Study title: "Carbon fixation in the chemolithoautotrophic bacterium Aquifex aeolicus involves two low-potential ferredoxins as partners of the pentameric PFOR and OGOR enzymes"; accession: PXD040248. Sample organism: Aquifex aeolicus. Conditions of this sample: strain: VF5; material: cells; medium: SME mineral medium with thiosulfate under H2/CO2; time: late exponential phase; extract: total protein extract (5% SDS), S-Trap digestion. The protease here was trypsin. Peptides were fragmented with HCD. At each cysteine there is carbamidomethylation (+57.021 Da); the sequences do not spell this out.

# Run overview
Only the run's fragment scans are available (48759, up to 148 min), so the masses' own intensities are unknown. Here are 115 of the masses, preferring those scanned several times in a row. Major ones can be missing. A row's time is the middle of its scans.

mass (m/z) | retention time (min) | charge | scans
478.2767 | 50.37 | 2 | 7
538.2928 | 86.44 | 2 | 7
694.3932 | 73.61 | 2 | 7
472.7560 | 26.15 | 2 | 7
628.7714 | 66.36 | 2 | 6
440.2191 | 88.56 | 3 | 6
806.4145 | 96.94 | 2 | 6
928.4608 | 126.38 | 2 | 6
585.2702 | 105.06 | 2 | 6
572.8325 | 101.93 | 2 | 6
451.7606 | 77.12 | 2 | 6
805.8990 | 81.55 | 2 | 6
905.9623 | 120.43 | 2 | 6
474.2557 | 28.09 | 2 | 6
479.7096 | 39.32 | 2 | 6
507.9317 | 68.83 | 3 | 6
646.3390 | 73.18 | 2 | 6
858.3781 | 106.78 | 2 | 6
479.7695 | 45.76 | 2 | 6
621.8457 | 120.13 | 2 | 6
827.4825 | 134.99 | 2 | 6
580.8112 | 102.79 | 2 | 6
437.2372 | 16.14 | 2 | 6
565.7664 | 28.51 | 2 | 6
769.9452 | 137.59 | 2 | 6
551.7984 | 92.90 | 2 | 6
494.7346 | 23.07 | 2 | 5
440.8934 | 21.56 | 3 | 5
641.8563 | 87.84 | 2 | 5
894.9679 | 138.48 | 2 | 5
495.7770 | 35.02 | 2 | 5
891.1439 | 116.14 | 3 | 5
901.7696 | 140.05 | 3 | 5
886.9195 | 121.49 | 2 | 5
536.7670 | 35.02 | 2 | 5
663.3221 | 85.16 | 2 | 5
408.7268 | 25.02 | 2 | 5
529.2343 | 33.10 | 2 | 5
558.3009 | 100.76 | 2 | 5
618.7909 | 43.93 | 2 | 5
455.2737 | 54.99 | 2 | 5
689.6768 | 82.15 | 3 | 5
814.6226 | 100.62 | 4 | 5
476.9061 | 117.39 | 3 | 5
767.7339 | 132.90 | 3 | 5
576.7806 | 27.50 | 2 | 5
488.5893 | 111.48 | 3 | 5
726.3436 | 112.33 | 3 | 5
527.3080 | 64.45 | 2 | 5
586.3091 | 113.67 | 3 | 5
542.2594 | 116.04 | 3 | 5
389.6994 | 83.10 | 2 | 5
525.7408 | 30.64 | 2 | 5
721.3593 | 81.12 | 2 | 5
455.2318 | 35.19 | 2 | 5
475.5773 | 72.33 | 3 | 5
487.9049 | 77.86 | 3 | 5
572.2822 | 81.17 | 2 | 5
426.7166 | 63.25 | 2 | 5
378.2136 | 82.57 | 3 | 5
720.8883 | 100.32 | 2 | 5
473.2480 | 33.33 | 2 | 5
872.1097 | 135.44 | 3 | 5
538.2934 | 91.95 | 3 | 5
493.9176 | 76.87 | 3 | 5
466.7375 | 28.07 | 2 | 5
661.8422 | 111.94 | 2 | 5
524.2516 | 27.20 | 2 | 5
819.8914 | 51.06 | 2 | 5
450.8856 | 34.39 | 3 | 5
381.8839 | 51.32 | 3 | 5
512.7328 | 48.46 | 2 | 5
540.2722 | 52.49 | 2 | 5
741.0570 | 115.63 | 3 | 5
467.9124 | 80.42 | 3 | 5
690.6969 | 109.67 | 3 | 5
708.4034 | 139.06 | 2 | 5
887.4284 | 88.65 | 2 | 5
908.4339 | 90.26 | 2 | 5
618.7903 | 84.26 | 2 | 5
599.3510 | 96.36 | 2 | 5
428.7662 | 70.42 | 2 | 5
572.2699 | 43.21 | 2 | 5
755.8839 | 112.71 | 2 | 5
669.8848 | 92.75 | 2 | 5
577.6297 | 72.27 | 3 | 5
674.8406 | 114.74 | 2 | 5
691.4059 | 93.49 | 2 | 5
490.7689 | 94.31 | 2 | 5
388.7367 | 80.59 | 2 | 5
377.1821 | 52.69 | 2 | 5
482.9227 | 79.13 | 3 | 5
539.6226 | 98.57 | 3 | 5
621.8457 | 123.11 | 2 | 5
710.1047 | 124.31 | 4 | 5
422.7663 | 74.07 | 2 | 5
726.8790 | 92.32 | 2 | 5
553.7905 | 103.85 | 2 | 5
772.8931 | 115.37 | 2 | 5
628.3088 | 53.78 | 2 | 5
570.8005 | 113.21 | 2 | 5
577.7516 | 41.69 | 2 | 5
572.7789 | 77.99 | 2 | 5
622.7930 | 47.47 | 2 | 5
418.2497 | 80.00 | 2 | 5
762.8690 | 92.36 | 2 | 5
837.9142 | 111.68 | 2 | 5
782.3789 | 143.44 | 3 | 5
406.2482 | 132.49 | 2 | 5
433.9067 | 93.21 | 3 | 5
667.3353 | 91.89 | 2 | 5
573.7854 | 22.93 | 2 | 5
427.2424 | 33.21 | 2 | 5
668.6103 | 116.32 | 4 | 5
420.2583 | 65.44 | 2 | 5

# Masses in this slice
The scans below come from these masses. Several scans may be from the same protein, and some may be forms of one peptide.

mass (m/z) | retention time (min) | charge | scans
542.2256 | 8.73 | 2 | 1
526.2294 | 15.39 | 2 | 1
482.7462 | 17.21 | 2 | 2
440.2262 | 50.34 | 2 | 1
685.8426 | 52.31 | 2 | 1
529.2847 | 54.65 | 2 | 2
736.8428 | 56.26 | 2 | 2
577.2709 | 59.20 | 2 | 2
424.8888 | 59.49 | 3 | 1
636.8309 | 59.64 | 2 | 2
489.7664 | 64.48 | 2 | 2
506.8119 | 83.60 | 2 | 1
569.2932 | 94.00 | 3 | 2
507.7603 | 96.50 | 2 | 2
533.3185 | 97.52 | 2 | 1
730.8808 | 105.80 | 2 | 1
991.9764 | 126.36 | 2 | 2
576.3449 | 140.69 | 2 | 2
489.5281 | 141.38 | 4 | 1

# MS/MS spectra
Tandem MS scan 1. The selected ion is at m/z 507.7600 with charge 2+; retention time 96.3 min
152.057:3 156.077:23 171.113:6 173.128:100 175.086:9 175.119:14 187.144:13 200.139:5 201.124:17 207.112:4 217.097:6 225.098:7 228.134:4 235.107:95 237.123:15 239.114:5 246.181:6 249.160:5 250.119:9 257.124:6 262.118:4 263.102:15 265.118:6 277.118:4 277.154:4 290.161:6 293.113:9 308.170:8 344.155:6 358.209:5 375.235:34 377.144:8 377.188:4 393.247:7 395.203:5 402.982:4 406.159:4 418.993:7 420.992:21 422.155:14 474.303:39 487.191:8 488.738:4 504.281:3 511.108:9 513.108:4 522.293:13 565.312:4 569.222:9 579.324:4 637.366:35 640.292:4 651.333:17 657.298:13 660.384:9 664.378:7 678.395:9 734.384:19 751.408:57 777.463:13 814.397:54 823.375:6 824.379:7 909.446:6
Ion assignments:
- 246.18: y2
- 393.25: y3
- 522.29: y4
- 651.33: y5
- 814.40: y6
- 201.12: b2
- 504.28: y4-H2O
- 173.13: a2
- 406.16: internal EEF
- 422.16: internal YEE
- 569.22: internal YEEF
ID: SLYEEFVK [0.95]
Probable co-eluting peptide: DFNYVSLR (2+), giving y1 175.12, b2 263.10, y3 375.24, b3 377.14, y4 474.30, y5 637.37, y6 751.41

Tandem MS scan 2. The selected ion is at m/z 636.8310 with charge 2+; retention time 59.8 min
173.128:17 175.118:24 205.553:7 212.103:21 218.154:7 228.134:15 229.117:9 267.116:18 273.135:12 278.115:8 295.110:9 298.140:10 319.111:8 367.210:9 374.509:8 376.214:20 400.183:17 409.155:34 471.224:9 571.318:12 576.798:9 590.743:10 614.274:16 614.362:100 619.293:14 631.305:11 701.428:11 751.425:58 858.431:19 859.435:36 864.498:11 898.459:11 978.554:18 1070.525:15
Ion assignments:
- 175.12: y1
- 614.36: y5
- 751.43: y6
- 376.21: y6++
- 864.50: y7
- 978.55: y8
- 571.32: y9++
- 295.11: b2
- 409.16: b3
- 367.21: y6-H2O++
- 267.12: a2
- 228.13: internal NI
- 278.12: internal YN
ID: MYNIHPQTLR [0.99]

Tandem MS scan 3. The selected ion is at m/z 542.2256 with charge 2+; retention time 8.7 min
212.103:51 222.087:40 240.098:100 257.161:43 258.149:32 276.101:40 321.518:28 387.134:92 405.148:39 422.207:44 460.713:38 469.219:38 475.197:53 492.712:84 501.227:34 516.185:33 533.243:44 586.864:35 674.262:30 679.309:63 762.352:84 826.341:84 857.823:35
Ion assignments:
- 422.21: y3
- 679.31: y5
- 826.34: y6
- 405.15: b3
- 257.16: y2-H2O
- 258.15: y2-NH3
- 533.24: y4-NH3
- 240.10: b2-H2O
- 387.13: b3-H2O
- 516.19: b4-H2O
- 276.10: internal QM[Oxidation]
ID: EQM[Oxidation]EQM[Oxidation]QK [0.90]

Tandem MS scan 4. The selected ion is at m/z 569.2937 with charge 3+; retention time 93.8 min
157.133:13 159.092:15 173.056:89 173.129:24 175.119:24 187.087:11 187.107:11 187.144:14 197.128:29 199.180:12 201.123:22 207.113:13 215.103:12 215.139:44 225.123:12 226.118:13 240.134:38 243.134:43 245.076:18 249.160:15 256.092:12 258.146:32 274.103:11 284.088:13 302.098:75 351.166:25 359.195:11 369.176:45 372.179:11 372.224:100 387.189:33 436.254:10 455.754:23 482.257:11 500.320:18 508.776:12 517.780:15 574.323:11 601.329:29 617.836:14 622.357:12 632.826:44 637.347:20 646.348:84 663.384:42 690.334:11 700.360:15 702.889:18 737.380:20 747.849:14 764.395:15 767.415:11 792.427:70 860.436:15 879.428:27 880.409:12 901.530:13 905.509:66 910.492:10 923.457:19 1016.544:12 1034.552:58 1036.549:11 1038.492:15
Ion assignments:
- 372.22: y3
- 500.32: y4
- 663.38: y5
- 792.43: y6
- 905.51: y7
- 1034.55: y8
- 517.78: y8++
- 574.32: y9++
- 617.84: y10++
- 646.35: y11++
- 702.89: y12++
- 767.42: y13++
- 173.06: b2
- 302.10: b3
- 258.15: y2-NH3
- 1016.54: y8-H2O
- 508.78: y8-H2O++
- 637.35: y11-H2O++
- 284.09: b3-H2O
- 274.10: a3
- 173.13: internal SI-CO
- 201.12: internal SI
- 215.14: internal EL-CO
- 225.12: internal EL-H2O
- 226.12: internal PQ
- 243.13: internal EL
- 245.08: internal DE
- 372.18: internal ELE
- 387.19: internal ELGS
ID: GDELGSIELEYKPQK [0.99]
Probable co-eluting peptide: VDWDYAIQK (2+), giving b2 215.10, y5 622.36, y6 737.38, y7 923.46, y8 1038.49

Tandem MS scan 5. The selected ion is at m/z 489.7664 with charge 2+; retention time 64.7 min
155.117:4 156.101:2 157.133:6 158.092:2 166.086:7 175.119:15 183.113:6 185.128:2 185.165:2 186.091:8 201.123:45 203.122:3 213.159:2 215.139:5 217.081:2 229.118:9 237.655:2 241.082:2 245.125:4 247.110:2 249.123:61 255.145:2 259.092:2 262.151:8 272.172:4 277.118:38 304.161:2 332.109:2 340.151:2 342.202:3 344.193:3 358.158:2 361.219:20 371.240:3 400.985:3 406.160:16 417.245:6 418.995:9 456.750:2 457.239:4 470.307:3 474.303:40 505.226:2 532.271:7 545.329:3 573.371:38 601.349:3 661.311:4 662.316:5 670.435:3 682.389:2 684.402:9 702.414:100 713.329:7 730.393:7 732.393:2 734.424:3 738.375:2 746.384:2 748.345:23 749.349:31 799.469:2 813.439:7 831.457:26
Ion assignments:
- 175.12: y1
- 262.15: y2
- 361.22: y3
- 474.30: y4
- 237.66: y4++
- 573.37: y5
- 702.41: y6
- 831.46: y7
- 277.12: b2
- 406.16: b3
- 505.23: b4
- 158.09: y1-NH3
- 245.13: y2-NH3
- 344.19: y3-NH3
- 684.40: y6-H2O
- 813.44: y7-H2O
- 249.12: a2
- 185.17: internal VI-CO
- 213.16: internal VI
- 241.08: internal EE-H2O
- 259.09: internal EE
- 340.15: internal EEV-H2O
- 342.20: internal EVI
- 358.16: internal EEV
ID: FEEVIVSR [0.99]
Probable co-eluting peptide: DLSEDLER (2+), giving b2 229.12, y2 304.16, y3 417.25, y4 532.27, y5 661.31, y6 748.35

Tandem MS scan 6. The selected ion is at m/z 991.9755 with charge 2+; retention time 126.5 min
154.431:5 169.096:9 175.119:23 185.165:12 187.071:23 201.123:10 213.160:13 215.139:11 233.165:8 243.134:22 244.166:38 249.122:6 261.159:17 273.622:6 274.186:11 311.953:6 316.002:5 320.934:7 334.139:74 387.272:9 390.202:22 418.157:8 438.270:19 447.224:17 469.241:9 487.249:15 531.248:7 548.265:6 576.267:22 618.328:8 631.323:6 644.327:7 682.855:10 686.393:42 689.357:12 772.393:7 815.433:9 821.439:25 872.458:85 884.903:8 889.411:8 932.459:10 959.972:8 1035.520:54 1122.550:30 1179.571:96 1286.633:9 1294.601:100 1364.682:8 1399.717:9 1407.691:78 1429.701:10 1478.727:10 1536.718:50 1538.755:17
Ion assignments:
- 175.12: y1
- 274.19: y2
- 387.27: y3
- 686.39: y7
- 815.43: y8
- 872.46: y9
- 1035.52: y10
- 1122.55: y11
- 1179.57: y12
- 1294.60: y13
- 1407.69: y14
- 1536.72: y15
- 187.07: b2
- 334.14: b3
- 447.22: b4
- 576.27: b5
- 689.36: b6
- 185.17: internal IV-CO
- 213.16: internal IV
- 215.14: internal LE-CO
- 233.17: internal FL-CO
- 243.13: internal LE
- 261.16: internal FL
- 390.20: internal EFL
ID: GEFLELDGSYGEGGGQIVR [0.99]

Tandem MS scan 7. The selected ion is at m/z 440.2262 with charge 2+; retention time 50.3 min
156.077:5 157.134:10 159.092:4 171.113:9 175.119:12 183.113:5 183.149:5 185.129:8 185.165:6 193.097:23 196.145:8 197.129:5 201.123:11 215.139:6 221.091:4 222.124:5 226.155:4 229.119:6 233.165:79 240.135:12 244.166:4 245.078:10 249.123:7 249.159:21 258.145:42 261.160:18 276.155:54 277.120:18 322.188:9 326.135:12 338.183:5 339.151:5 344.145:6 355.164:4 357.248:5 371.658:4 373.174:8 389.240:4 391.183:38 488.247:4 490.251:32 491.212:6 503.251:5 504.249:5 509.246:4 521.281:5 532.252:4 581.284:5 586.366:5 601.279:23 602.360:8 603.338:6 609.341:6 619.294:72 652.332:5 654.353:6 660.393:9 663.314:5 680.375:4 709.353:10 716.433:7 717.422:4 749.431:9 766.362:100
Ion assignments:
- 276.16: y2
- 391.18: y3
- 490.25: y4
- 619.29: y5
- 766.36: y6
- 261.16: b2
- 258.15: y2-H2O
- 373.17: y3-H2O
- 601.28: y5-H2O
- 233.17: a2
- 201.12: internal EV-CO
- 229.12: internal EV
- 245.08: internal DE
- 249.12: internal FE-CO
- 277.12: internal FE
- 326.14: internal EVD-H2O
- 344.15: internal EVD
- 491.21: internal FEVD
ID: IFEVDEK [0.99]

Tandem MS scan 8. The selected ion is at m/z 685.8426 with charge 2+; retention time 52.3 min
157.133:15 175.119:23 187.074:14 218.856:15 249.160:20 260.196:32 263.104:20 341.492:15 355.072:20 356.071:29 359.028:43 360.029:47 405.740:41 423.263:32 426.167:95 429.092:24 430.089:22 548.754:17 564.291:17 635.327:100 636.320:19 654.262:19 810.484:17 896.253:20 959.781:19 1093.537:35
Ion assignments: -
ID: unidentified

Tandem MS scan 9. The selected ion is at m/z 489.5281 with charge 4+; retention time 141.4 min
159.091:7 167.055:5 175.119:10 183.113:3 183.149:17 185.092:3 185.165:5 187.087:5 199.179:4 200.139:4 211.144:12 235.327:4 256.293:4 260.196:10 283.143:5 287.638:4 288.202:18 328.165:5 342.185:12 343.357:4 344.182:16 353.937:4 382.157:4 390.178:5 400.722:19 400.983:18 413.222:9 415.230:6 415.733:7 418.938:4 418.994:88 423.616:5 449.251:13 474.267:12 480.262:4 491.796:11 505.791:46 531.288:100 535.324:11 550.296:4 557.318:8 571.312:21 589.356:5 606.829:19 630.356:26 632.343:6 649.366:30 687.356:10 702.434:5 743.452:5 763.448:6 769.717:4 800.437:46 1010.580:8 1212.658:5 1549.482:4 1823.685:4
Ion assignments:
- 175.12: y1
- 288.20: y2
- 474.27: y4
- 531.29: y5
- 630.36: y6
- 287.64: b5++
- 687.36: b6
- 344.18: b6++
- 800.44: b7
- 400.72: b7++
- 449.25: b8++
- 1010.58: b9
- 505.79: b9++
- 571.31: b10++
- 1212.66: b11
- 606.83: b11++
- 183.15: internal IP-CO
- 211.14: internal IP
- 342.19: internal PLM
- 413.22: internal PLMA
ID: HLADHLIPLMALVGGEIR [0.99]

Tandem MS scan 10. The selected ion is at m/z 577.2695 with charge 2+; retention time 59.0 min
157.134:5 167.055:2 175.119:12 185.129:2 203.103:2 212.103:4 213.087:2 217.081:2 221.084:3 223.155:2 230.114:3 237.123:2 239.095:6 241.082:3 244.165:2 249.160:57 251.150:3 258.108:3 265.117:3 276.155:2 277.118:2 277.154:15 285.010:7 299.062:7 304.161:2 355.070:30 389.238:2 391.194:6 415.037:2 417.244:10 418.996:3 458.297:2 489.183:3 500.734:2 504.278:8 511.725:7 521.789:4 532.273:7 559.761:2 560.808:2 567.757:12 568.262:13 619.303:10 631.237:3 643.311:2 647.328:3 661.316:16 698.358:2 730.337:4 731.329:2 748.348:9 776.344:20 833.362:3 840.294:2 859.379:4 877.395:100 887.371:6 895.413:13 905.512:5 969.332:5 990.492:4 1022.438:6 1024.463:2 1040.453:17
Ion assignments:
- 175.12: y1
- 304.16: y2
- 417.24: y3
- 532.27: y4
- 661.32: y5
- 776.34: y6
- 877.40: y7
- 1040.45: y8
- 277.15: b2
- 643.31: y5-H2O
- 859.38: y7-H2O
- 1022.44: y8-H2O
- 511.73: y8-H2O++
- 249.16: a2
- 568.26: prec-H2O++
- 217.08: internal TD
- 237.12: internal YT-CO
- 265.12: internal YT
ID: LYTDEDLER [0.99]

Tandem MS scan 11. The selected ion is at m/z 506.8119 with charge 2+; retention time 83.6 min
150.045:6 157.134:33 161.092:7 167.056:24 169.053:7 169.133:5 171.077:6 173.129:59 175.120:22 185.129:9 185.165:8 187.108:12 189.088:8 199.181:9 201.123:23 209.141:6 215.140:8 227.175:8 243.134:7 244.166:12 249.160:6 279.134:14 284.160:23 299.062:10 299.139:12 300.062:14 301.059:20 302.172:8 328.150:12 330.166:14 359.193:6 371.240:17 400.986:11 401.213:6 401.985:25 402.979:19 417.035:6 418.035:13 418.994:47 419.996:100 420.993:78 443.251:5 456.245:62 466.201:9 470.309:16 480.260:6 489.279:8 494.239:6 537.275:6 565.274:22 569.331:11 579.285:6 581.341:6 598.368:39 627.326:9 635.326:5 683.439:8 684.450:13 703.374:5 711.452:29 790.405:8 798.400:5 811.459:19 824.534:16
Ion assignments:
- 175.12: y1
- 371.24: y3
- 470.31: y4
- 598.37: y5
- 711.45: y6
- 824.53: y7
- 189.09: b2
- 302.17: b3
- 581.34: y5-NH3
- 171.08: b2-H2O
- 284.16: b3-H2O
- 161.09: a2
ID: STLLQVPVR [0.99]

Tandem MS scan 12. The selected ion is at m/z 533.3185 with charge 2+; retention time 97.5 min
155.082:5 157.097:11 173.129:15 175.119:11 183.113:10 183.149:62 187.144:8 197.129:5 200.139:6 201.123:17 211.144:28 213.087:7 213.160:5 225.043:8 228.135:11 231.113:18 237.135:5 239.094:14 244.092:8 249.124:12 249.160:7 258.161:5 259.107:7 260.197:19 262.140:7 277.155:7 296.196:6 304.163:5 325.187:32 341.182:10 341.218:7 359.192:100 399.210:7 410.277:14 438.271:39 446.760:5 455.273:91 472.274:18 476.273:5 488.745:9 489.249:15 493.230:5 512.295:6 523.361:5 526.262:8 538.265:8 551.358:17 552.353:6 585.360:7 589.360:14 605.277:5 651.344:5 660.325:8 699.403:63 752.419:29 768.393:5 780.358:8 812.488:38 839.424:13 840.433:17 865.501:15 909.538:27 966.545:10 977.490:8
Ion assignments:
- 262.14: y2
- 359.19: y3
- 472.27: y4
- 585.36: y5
- 699.40: y6
- 812.49: y7
- 909.54: y8
- 455.27: y8++
- 157.10: b2
- 341.18: y3-H2O
- 446.76: y8-NH3++
- 325.19: internal PLN
- 341.22: internal LNI
- 438.27: internal PLNI
- 551.36: internal PLNII
ID: GVPLNIIPDK [0.99]

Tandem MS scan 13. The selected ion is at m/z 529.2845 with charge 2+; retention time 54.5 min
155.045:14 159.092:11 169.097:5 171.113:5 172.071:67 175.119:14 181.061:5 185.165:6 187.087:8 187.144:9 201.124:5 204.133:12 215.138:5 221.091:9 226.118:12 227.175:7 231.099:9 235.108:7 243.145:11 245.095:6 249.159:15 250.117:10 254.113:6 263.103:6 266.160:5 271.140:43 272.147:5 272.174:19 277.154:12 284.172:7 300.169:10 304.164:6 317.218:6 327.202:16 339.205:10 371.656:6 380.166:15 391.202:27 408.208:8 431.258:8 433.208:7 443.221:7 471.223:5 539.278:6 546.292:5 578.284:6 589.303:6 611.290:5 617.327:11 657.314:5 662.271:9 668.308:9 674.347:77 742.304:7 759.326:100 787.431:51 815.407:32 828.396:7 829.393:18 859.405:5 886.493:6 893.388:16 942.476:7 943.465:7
Ion assignments:
- 204.13: y2
- 317.22: y3
- 431.26: y4
- 546.29: y5
- 617.33: y6
- 674.35: y7
- 787.43: y8
- 886.49: y9
- 172.07: b2
- 271.14: b3
- 657.31: y7-NH3
- 155.05: b2-NH3
- 254.11: b3-NH3
- 243.15: a3
- 327.20: internal NVL
ID: GNVLGADNLGK [0.99]

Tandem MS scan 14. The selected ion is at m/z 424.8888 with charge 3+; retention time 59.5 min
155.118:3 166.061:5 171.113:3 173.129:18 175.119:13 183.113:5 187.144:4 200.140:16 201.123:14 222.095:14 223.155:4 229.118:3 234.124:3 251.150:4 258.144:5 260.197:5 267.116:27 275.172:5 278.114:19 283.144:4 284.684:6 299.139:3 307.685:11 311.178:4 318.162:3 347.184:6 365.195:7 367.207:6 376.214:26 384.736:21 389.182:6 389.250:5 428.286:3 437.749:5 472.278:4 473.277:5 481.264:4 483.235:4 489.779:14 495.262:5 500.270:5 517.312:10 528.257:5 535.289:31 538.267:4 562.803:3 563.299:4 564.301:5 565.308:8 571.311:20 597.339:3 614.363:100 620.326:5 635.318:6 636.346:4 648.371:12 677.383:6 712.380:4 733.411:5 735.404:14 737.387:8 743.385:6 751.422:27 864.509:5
The same neutral mass as scan 2, in a different charge state and at about the same time. Shared peaks include scan 2's y1, y5, y6, y6++, y7 and y9++.
Ion assignments:
- 175.12: y1
- 389.25: y3
- 517.31: y4
- 614.36: y5
- 307.69: y5++
- 751.42: y6
- 376.21: y6++
- 864.51: y7
- 489.78: y8++
- 571.31: y9++
- 597.34: y5-NH3
- 733.41: y6-H2O
- 367.21: y6-H2O++
- 481.26: y8-NH3++
- 267.12: a2
- 223.16: internal IH-CO
- 251.15: internal IH
- 278.11: internal YN
- 365.20: internal NIH
- 528.26: internal YNIH
ID: MYNIHPQTLR [0.99]

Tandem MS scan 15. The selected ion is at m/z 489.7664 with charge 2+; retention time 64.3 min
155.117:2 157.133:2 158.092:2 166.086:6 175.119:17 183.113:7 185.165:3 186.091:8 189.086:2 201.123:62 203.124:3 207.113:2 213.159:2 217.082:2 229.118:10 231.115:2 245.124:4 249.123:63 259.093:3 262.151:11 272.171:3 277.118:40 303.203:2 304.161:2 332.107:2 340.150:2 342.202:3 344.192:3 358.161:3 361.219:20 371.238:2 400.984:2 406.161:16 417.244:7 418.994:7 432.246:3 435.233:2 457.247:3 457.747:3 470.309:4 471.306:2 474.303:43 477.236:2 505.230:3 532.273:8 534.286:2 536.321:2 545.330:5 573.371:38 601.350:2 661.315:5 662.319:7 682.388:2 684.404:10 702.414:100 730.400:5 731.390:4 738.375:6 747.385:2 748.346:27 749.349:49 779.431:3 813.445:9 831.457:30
The same precursor as scan 5 and at about the same time. The peaks in common include scan 5's b4, y1, y2, y3, y4, y5, y6 and y7.
Ion assignments:
- 175.12: y1
- 262.15: y2
- 361.22: y3
- 474.30: y4
- 573.37: y5
- 702.41: y6
- 831.46: y7
- 277.12: b2
- 406.16: b3
- 505.23: b4
- 158.09: y1-NH3
- 245.12: y2-NH3
- 344.19: y3-NH3
- 684.40: y6-H2O
- 813.45: y7-H2O
- 249.12: a2
- 477.24: a4
- 185.17: internal VI-CO
- 213.16: internal VI
- 259.09: internal EE
- 340.15: internal EEV-H2O
- 342.20: internal EVI
- 358.16: internal EEV
ID: FEEVIVSR [0.99]
Probable co-eluting peptide: DLSEDLER (2+), giving b2 229.12, y2 304.16, y3 417.24, y4 532.27, y5 661.32, y6 748.35

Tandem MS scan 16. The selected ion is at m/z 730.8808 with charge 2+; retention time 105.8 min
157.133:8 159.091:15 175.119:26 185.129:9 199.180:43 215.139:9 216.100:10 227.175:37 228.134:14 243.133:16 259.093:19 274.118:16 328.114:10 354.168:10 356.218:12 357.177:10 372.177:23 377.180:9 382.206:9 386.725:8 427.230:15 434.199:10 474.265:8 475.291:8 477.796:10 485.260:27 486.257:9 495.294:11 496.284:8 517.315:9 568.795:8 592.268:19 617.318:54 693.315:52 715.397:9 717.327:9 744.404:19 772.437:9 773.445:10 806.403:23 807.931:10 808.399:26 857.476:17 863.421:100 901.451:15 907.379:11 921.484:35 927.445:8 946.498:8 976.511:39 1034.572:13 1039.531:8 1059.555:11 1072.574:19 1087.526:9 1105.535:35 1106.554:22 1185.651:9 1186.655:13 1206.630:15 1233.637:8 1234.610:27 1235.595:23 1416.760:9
Ion assignments:
- 377.18: y3
- 434.20: y4
- 592.27: y6
- 693.32: y7
- 806.40: y8
- 863.42: y9
- 976.51: y10
- 1105.54: y11
- 227.18: b2
- 356.22: b3
- 485.26: b4
- 1087.53: y11-H2O
- 199.18: a2
- 216.10: internal SAG
- 354.17: internal LEE-H2O
- 372.18: internal LEE
ID: LLEELGITSAGSRD [0.99]

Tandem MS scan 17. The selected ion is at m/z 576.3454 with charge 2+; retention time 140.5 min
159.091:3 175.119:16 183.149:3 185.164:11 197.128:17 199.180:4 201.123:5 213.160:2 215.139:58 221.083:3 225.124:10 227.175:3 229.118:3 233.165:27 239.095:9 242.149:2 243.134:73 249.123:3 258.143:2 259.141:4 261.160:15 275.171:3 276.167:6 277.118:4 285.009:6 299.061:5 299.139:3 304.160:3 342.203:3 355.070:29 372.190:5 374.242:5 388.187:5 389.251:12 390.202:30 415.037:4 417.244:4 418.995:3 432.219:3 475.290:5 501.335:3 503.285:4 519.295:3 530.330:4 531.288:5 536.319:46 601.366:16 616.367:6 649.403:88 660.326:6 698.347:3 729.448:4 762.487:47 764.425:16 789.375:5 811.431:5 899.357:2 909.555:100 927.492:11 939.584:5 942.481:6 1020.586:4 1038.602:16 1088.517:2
Ion assignments:
- 175.12: y1
- 276.17: y2
- 389.25: y3
- 536.32: y4
- 649.40: y5
- 762.49: y6
- 909.56: y7
- 1038.60: y8
- 243.13: b2
- 390.20: b3
- 503.29: b4
- 616.37: b5
- 259.14: y2-NH3
- 519.30: y4-NH3
- 1020.59: y8-H2O
- 225.12: b2-H2O
- 372.19: b3-H2O
- 215.14: a2
- 475.29: a4
- 199.18: internal IL-CO
- 227.18: internal IL
- 233.17: internal FI-CO
- 249.12: internal EF-CO
- 261.16: internal FI
- 277.12: internal EF
- 374.24: internal FIL
ID: LEFILFLTR [0.99]
Probable co-eluting peptide: LVSLILGELEEVQER (3+), giving b2 213.16, y2 304.16, y3 432.22, y4 531.29, y6 789.38, y9 1088.52

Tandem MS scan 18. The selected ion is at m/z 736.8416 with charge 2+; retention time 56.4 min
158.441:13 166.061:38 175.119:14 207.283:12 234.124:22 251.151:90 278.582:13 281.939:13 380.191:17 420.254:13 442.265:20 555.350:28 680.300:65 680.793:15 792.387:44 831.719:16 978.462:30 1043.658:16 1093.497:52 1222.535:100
Ion assignments:
- 175.12: y1
- 792.39: y8
- 978.46: y9
- 1093.50: y10
- 1222.54: y11
- 680.30: y12++
- 251.15: b2
- 380.19: b3
ID: LHEDWSSGATVDR [0.99]

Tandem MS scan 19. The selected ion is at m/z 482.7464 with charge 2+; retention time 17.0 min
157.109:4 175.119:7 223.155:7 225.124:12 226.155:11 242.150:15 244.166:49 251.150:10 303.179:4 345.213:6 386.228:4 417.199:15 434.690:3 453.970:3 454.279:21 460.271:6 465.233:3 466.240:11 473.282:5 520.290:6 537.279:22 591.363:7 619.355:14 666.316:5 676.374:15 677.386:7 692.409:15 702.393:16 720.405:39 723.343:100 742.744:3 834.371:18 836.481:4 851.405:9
Ion assignments:
- 175.12: y1
- 303.18: y2
- 466.24: y3
- 537.28: y4
- 666.32: y5
- 723.34: y6
- 851.41: y7
- 242.15: b2
- 157.11: y1-H2O
- 834.37: y7-NH3
- 417.20: y7-H2O++
- 225.12: b2-NH3
ID: LQGEAYQR [0.99]

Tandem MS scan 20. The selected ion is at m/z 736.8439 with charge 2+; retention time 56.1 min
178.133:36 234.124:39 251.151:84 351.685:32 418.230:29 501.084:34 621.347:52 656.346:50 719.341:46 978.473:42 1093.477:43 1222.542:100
The same precursor as scan 18 and at about the same time. Shared peaks include scan 18's b2, y9, y10 and y11.
Ion assignments:
- 978.47: y9
- 1093.48: y10
- 1222.54: y11
- 251.15: b2
ID: LHEDWSSGATVDR [0.90]

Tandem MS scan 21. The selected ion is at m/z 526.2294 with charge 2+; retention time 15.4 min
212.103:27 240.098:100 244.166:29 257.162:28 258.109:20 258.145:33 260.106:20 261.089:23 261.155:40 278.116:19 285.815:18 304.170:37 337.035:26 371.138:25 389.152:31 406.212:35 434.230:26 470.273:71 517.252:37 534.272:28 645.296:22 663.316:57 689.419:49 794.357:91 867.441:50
Ion assignments:
- 406.21: y3
- 534.27: y4
- 663.32: y5
- 794.36: y6
- 258.11: b2
- 389.15: b3
- 257.16: y2-H2O
- 258.15: y2-NH3
- 240.10: b2-H2O
- 371.14: b3-H2O
- 260.11: internal QM
- 261.09: internal ME
ID: EQMEQMQK [0.99]

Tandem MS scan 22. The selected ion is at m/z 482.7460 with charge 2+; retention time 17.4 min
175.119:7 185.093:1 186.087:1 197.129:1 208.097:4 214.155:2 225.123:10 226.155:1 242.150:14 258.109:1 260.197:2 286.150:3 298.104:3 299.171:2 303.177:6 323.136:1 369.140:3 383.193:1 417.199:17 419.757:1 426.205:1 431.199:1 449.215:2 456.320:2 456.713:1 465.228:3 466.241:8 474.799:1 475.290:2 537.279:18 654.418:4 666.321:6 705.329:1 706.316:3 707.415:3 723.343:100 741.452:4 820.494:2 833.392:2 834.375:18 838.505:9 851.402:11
The same precursor as scan 19 and at about the same time. Shared peaks include scan 19's b2, y1, y2, y3, y4, y5, y6 and y7.
Ion assignments:
- 175.12: y1
- 303.18: y2
- 466.24: y3
- 537.28: y4
- 666.32: y5
- 723.34: y6
- 851.40: y7
- 426.21: y7++
- 242.15: b2
- 299.17: b3
- 286.15: y2-NH3
- 449.22: y3-NH3
- 705.33: y6-H2O
- 706.32: y6-NH3
- 833.39: y7-H2O
- 834.38: y7-NH3
- 417.20: y7-H2O++
- 225.12: b2-NH3
- 214.16: a2
- 186.09: internal QG
- 258.11: internal GEA
ID: LQGEAYQR [0.99]

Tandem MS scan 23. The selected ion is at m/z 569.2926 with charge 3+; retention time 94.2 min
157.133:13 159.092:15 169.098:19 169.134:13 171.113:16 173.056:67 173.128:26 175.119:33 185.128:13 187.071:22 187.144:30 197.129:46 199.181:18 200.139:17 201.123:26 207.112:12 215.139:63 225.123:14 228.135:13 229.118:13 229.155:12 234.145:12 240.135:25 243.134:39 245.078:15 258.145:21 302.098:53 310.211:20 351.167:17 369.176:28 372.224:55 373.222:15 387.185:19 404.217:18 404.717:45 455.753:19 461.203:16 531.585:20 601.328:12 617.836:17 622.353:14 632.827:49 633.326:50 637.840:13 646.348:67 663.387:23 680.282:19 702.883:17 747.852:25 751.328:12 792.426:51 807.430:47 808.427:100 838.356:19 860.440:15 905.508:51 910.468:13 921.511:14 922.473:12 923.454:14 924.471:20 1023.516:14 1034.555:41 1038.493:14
Same precursor as scan 4 and at about the same time. Shared peaks include that scan's y3, y5, y6, y7, y8, y10++, y11++ and y12++.
Ion assignments:
- 372.22: y3
- 663.39: y5
- 792.43: y6
- 905.51: y7
- 1034.56: y8
- 617.84: y10++
- 646.35: y11++
- 702.88: y12++
- 173.06: b2
- 302.10: b3
- 258.15: y2-NH3
- 637.84: y11-NH3++
- 387.19: internal ELGS
ID: GDELGSIELEYKPQK [0.99]

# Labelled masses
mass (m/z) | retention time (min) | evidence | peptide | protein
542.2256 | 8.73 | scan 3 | EQM[Oxidation]EQM[Oxidation]QK | merR
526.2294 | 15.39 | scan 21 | EQMEQMQK | merR
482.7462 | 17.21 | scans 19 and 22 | LQGEAYQR | merR
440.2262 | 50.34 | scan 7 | IFEVDEK | rtcA
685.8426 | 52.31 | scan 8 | unassigned | -
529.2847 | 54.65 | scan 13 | GNVLGADNLGK | rtcA
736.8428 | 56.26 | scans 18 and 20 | LHEDWSSGATVDR | rtcA
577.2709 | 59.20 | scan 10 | LYTDEDLER | merR
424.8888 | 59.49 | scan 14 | MYNIHPQTLR | merR
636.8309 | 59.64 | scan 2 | MYNIHPQTLR | merR
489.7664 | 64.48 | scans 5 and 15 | FEEVIVSR | merR
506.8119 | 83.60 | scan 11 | STLLQVPVR | rtcA
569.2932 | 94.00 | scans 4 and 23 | GDELGSIELEYKPQK | rtcA
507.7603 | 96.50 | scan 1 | SLYEEFVK | Uncharacterized protein (O67626)
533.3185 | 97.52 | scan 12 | GVPLNIIPDK | Uncharacterized protein (O67626)
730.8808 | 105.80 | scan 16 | LLEELGITSAGSRD | Uncharacterized protein (O67626)
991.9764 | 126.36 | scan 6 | GEFLELDGSYGEGGGQIVR | rtcA
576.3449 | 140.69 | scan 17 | LEFILFLTR | merR
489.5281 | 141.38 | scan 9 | HLADHLIPLMALVGGEIR | rtcA

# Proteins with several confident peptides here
- Scans 1, 12 and 16: 3 peptides of Uncharacterized protein (aq_1740, O67626). These scans cover residues 18-25, 139-148 and 159-172 of its 172 residues.
- Scans 2, 3, 5, 10, 14, 15, 17, 19, 21 and 22: 6 peptides of Transcriptional regulator (MerR family) (merR, O66920). These scans cover residues 16-25, 44-61, 78-85, 101-108 and 121-128 of its 136 residues.
- Scans 4, 6, 7, 9, 11, 13, 18, 20 and 23: 7 peptides of RNA 3'-terminal phosphate cyclase (rtcA, O66884). These scans cover residues 2-20, 26-34, 68-82, 266-276, 292-322 and 344-350 of its 360 residues.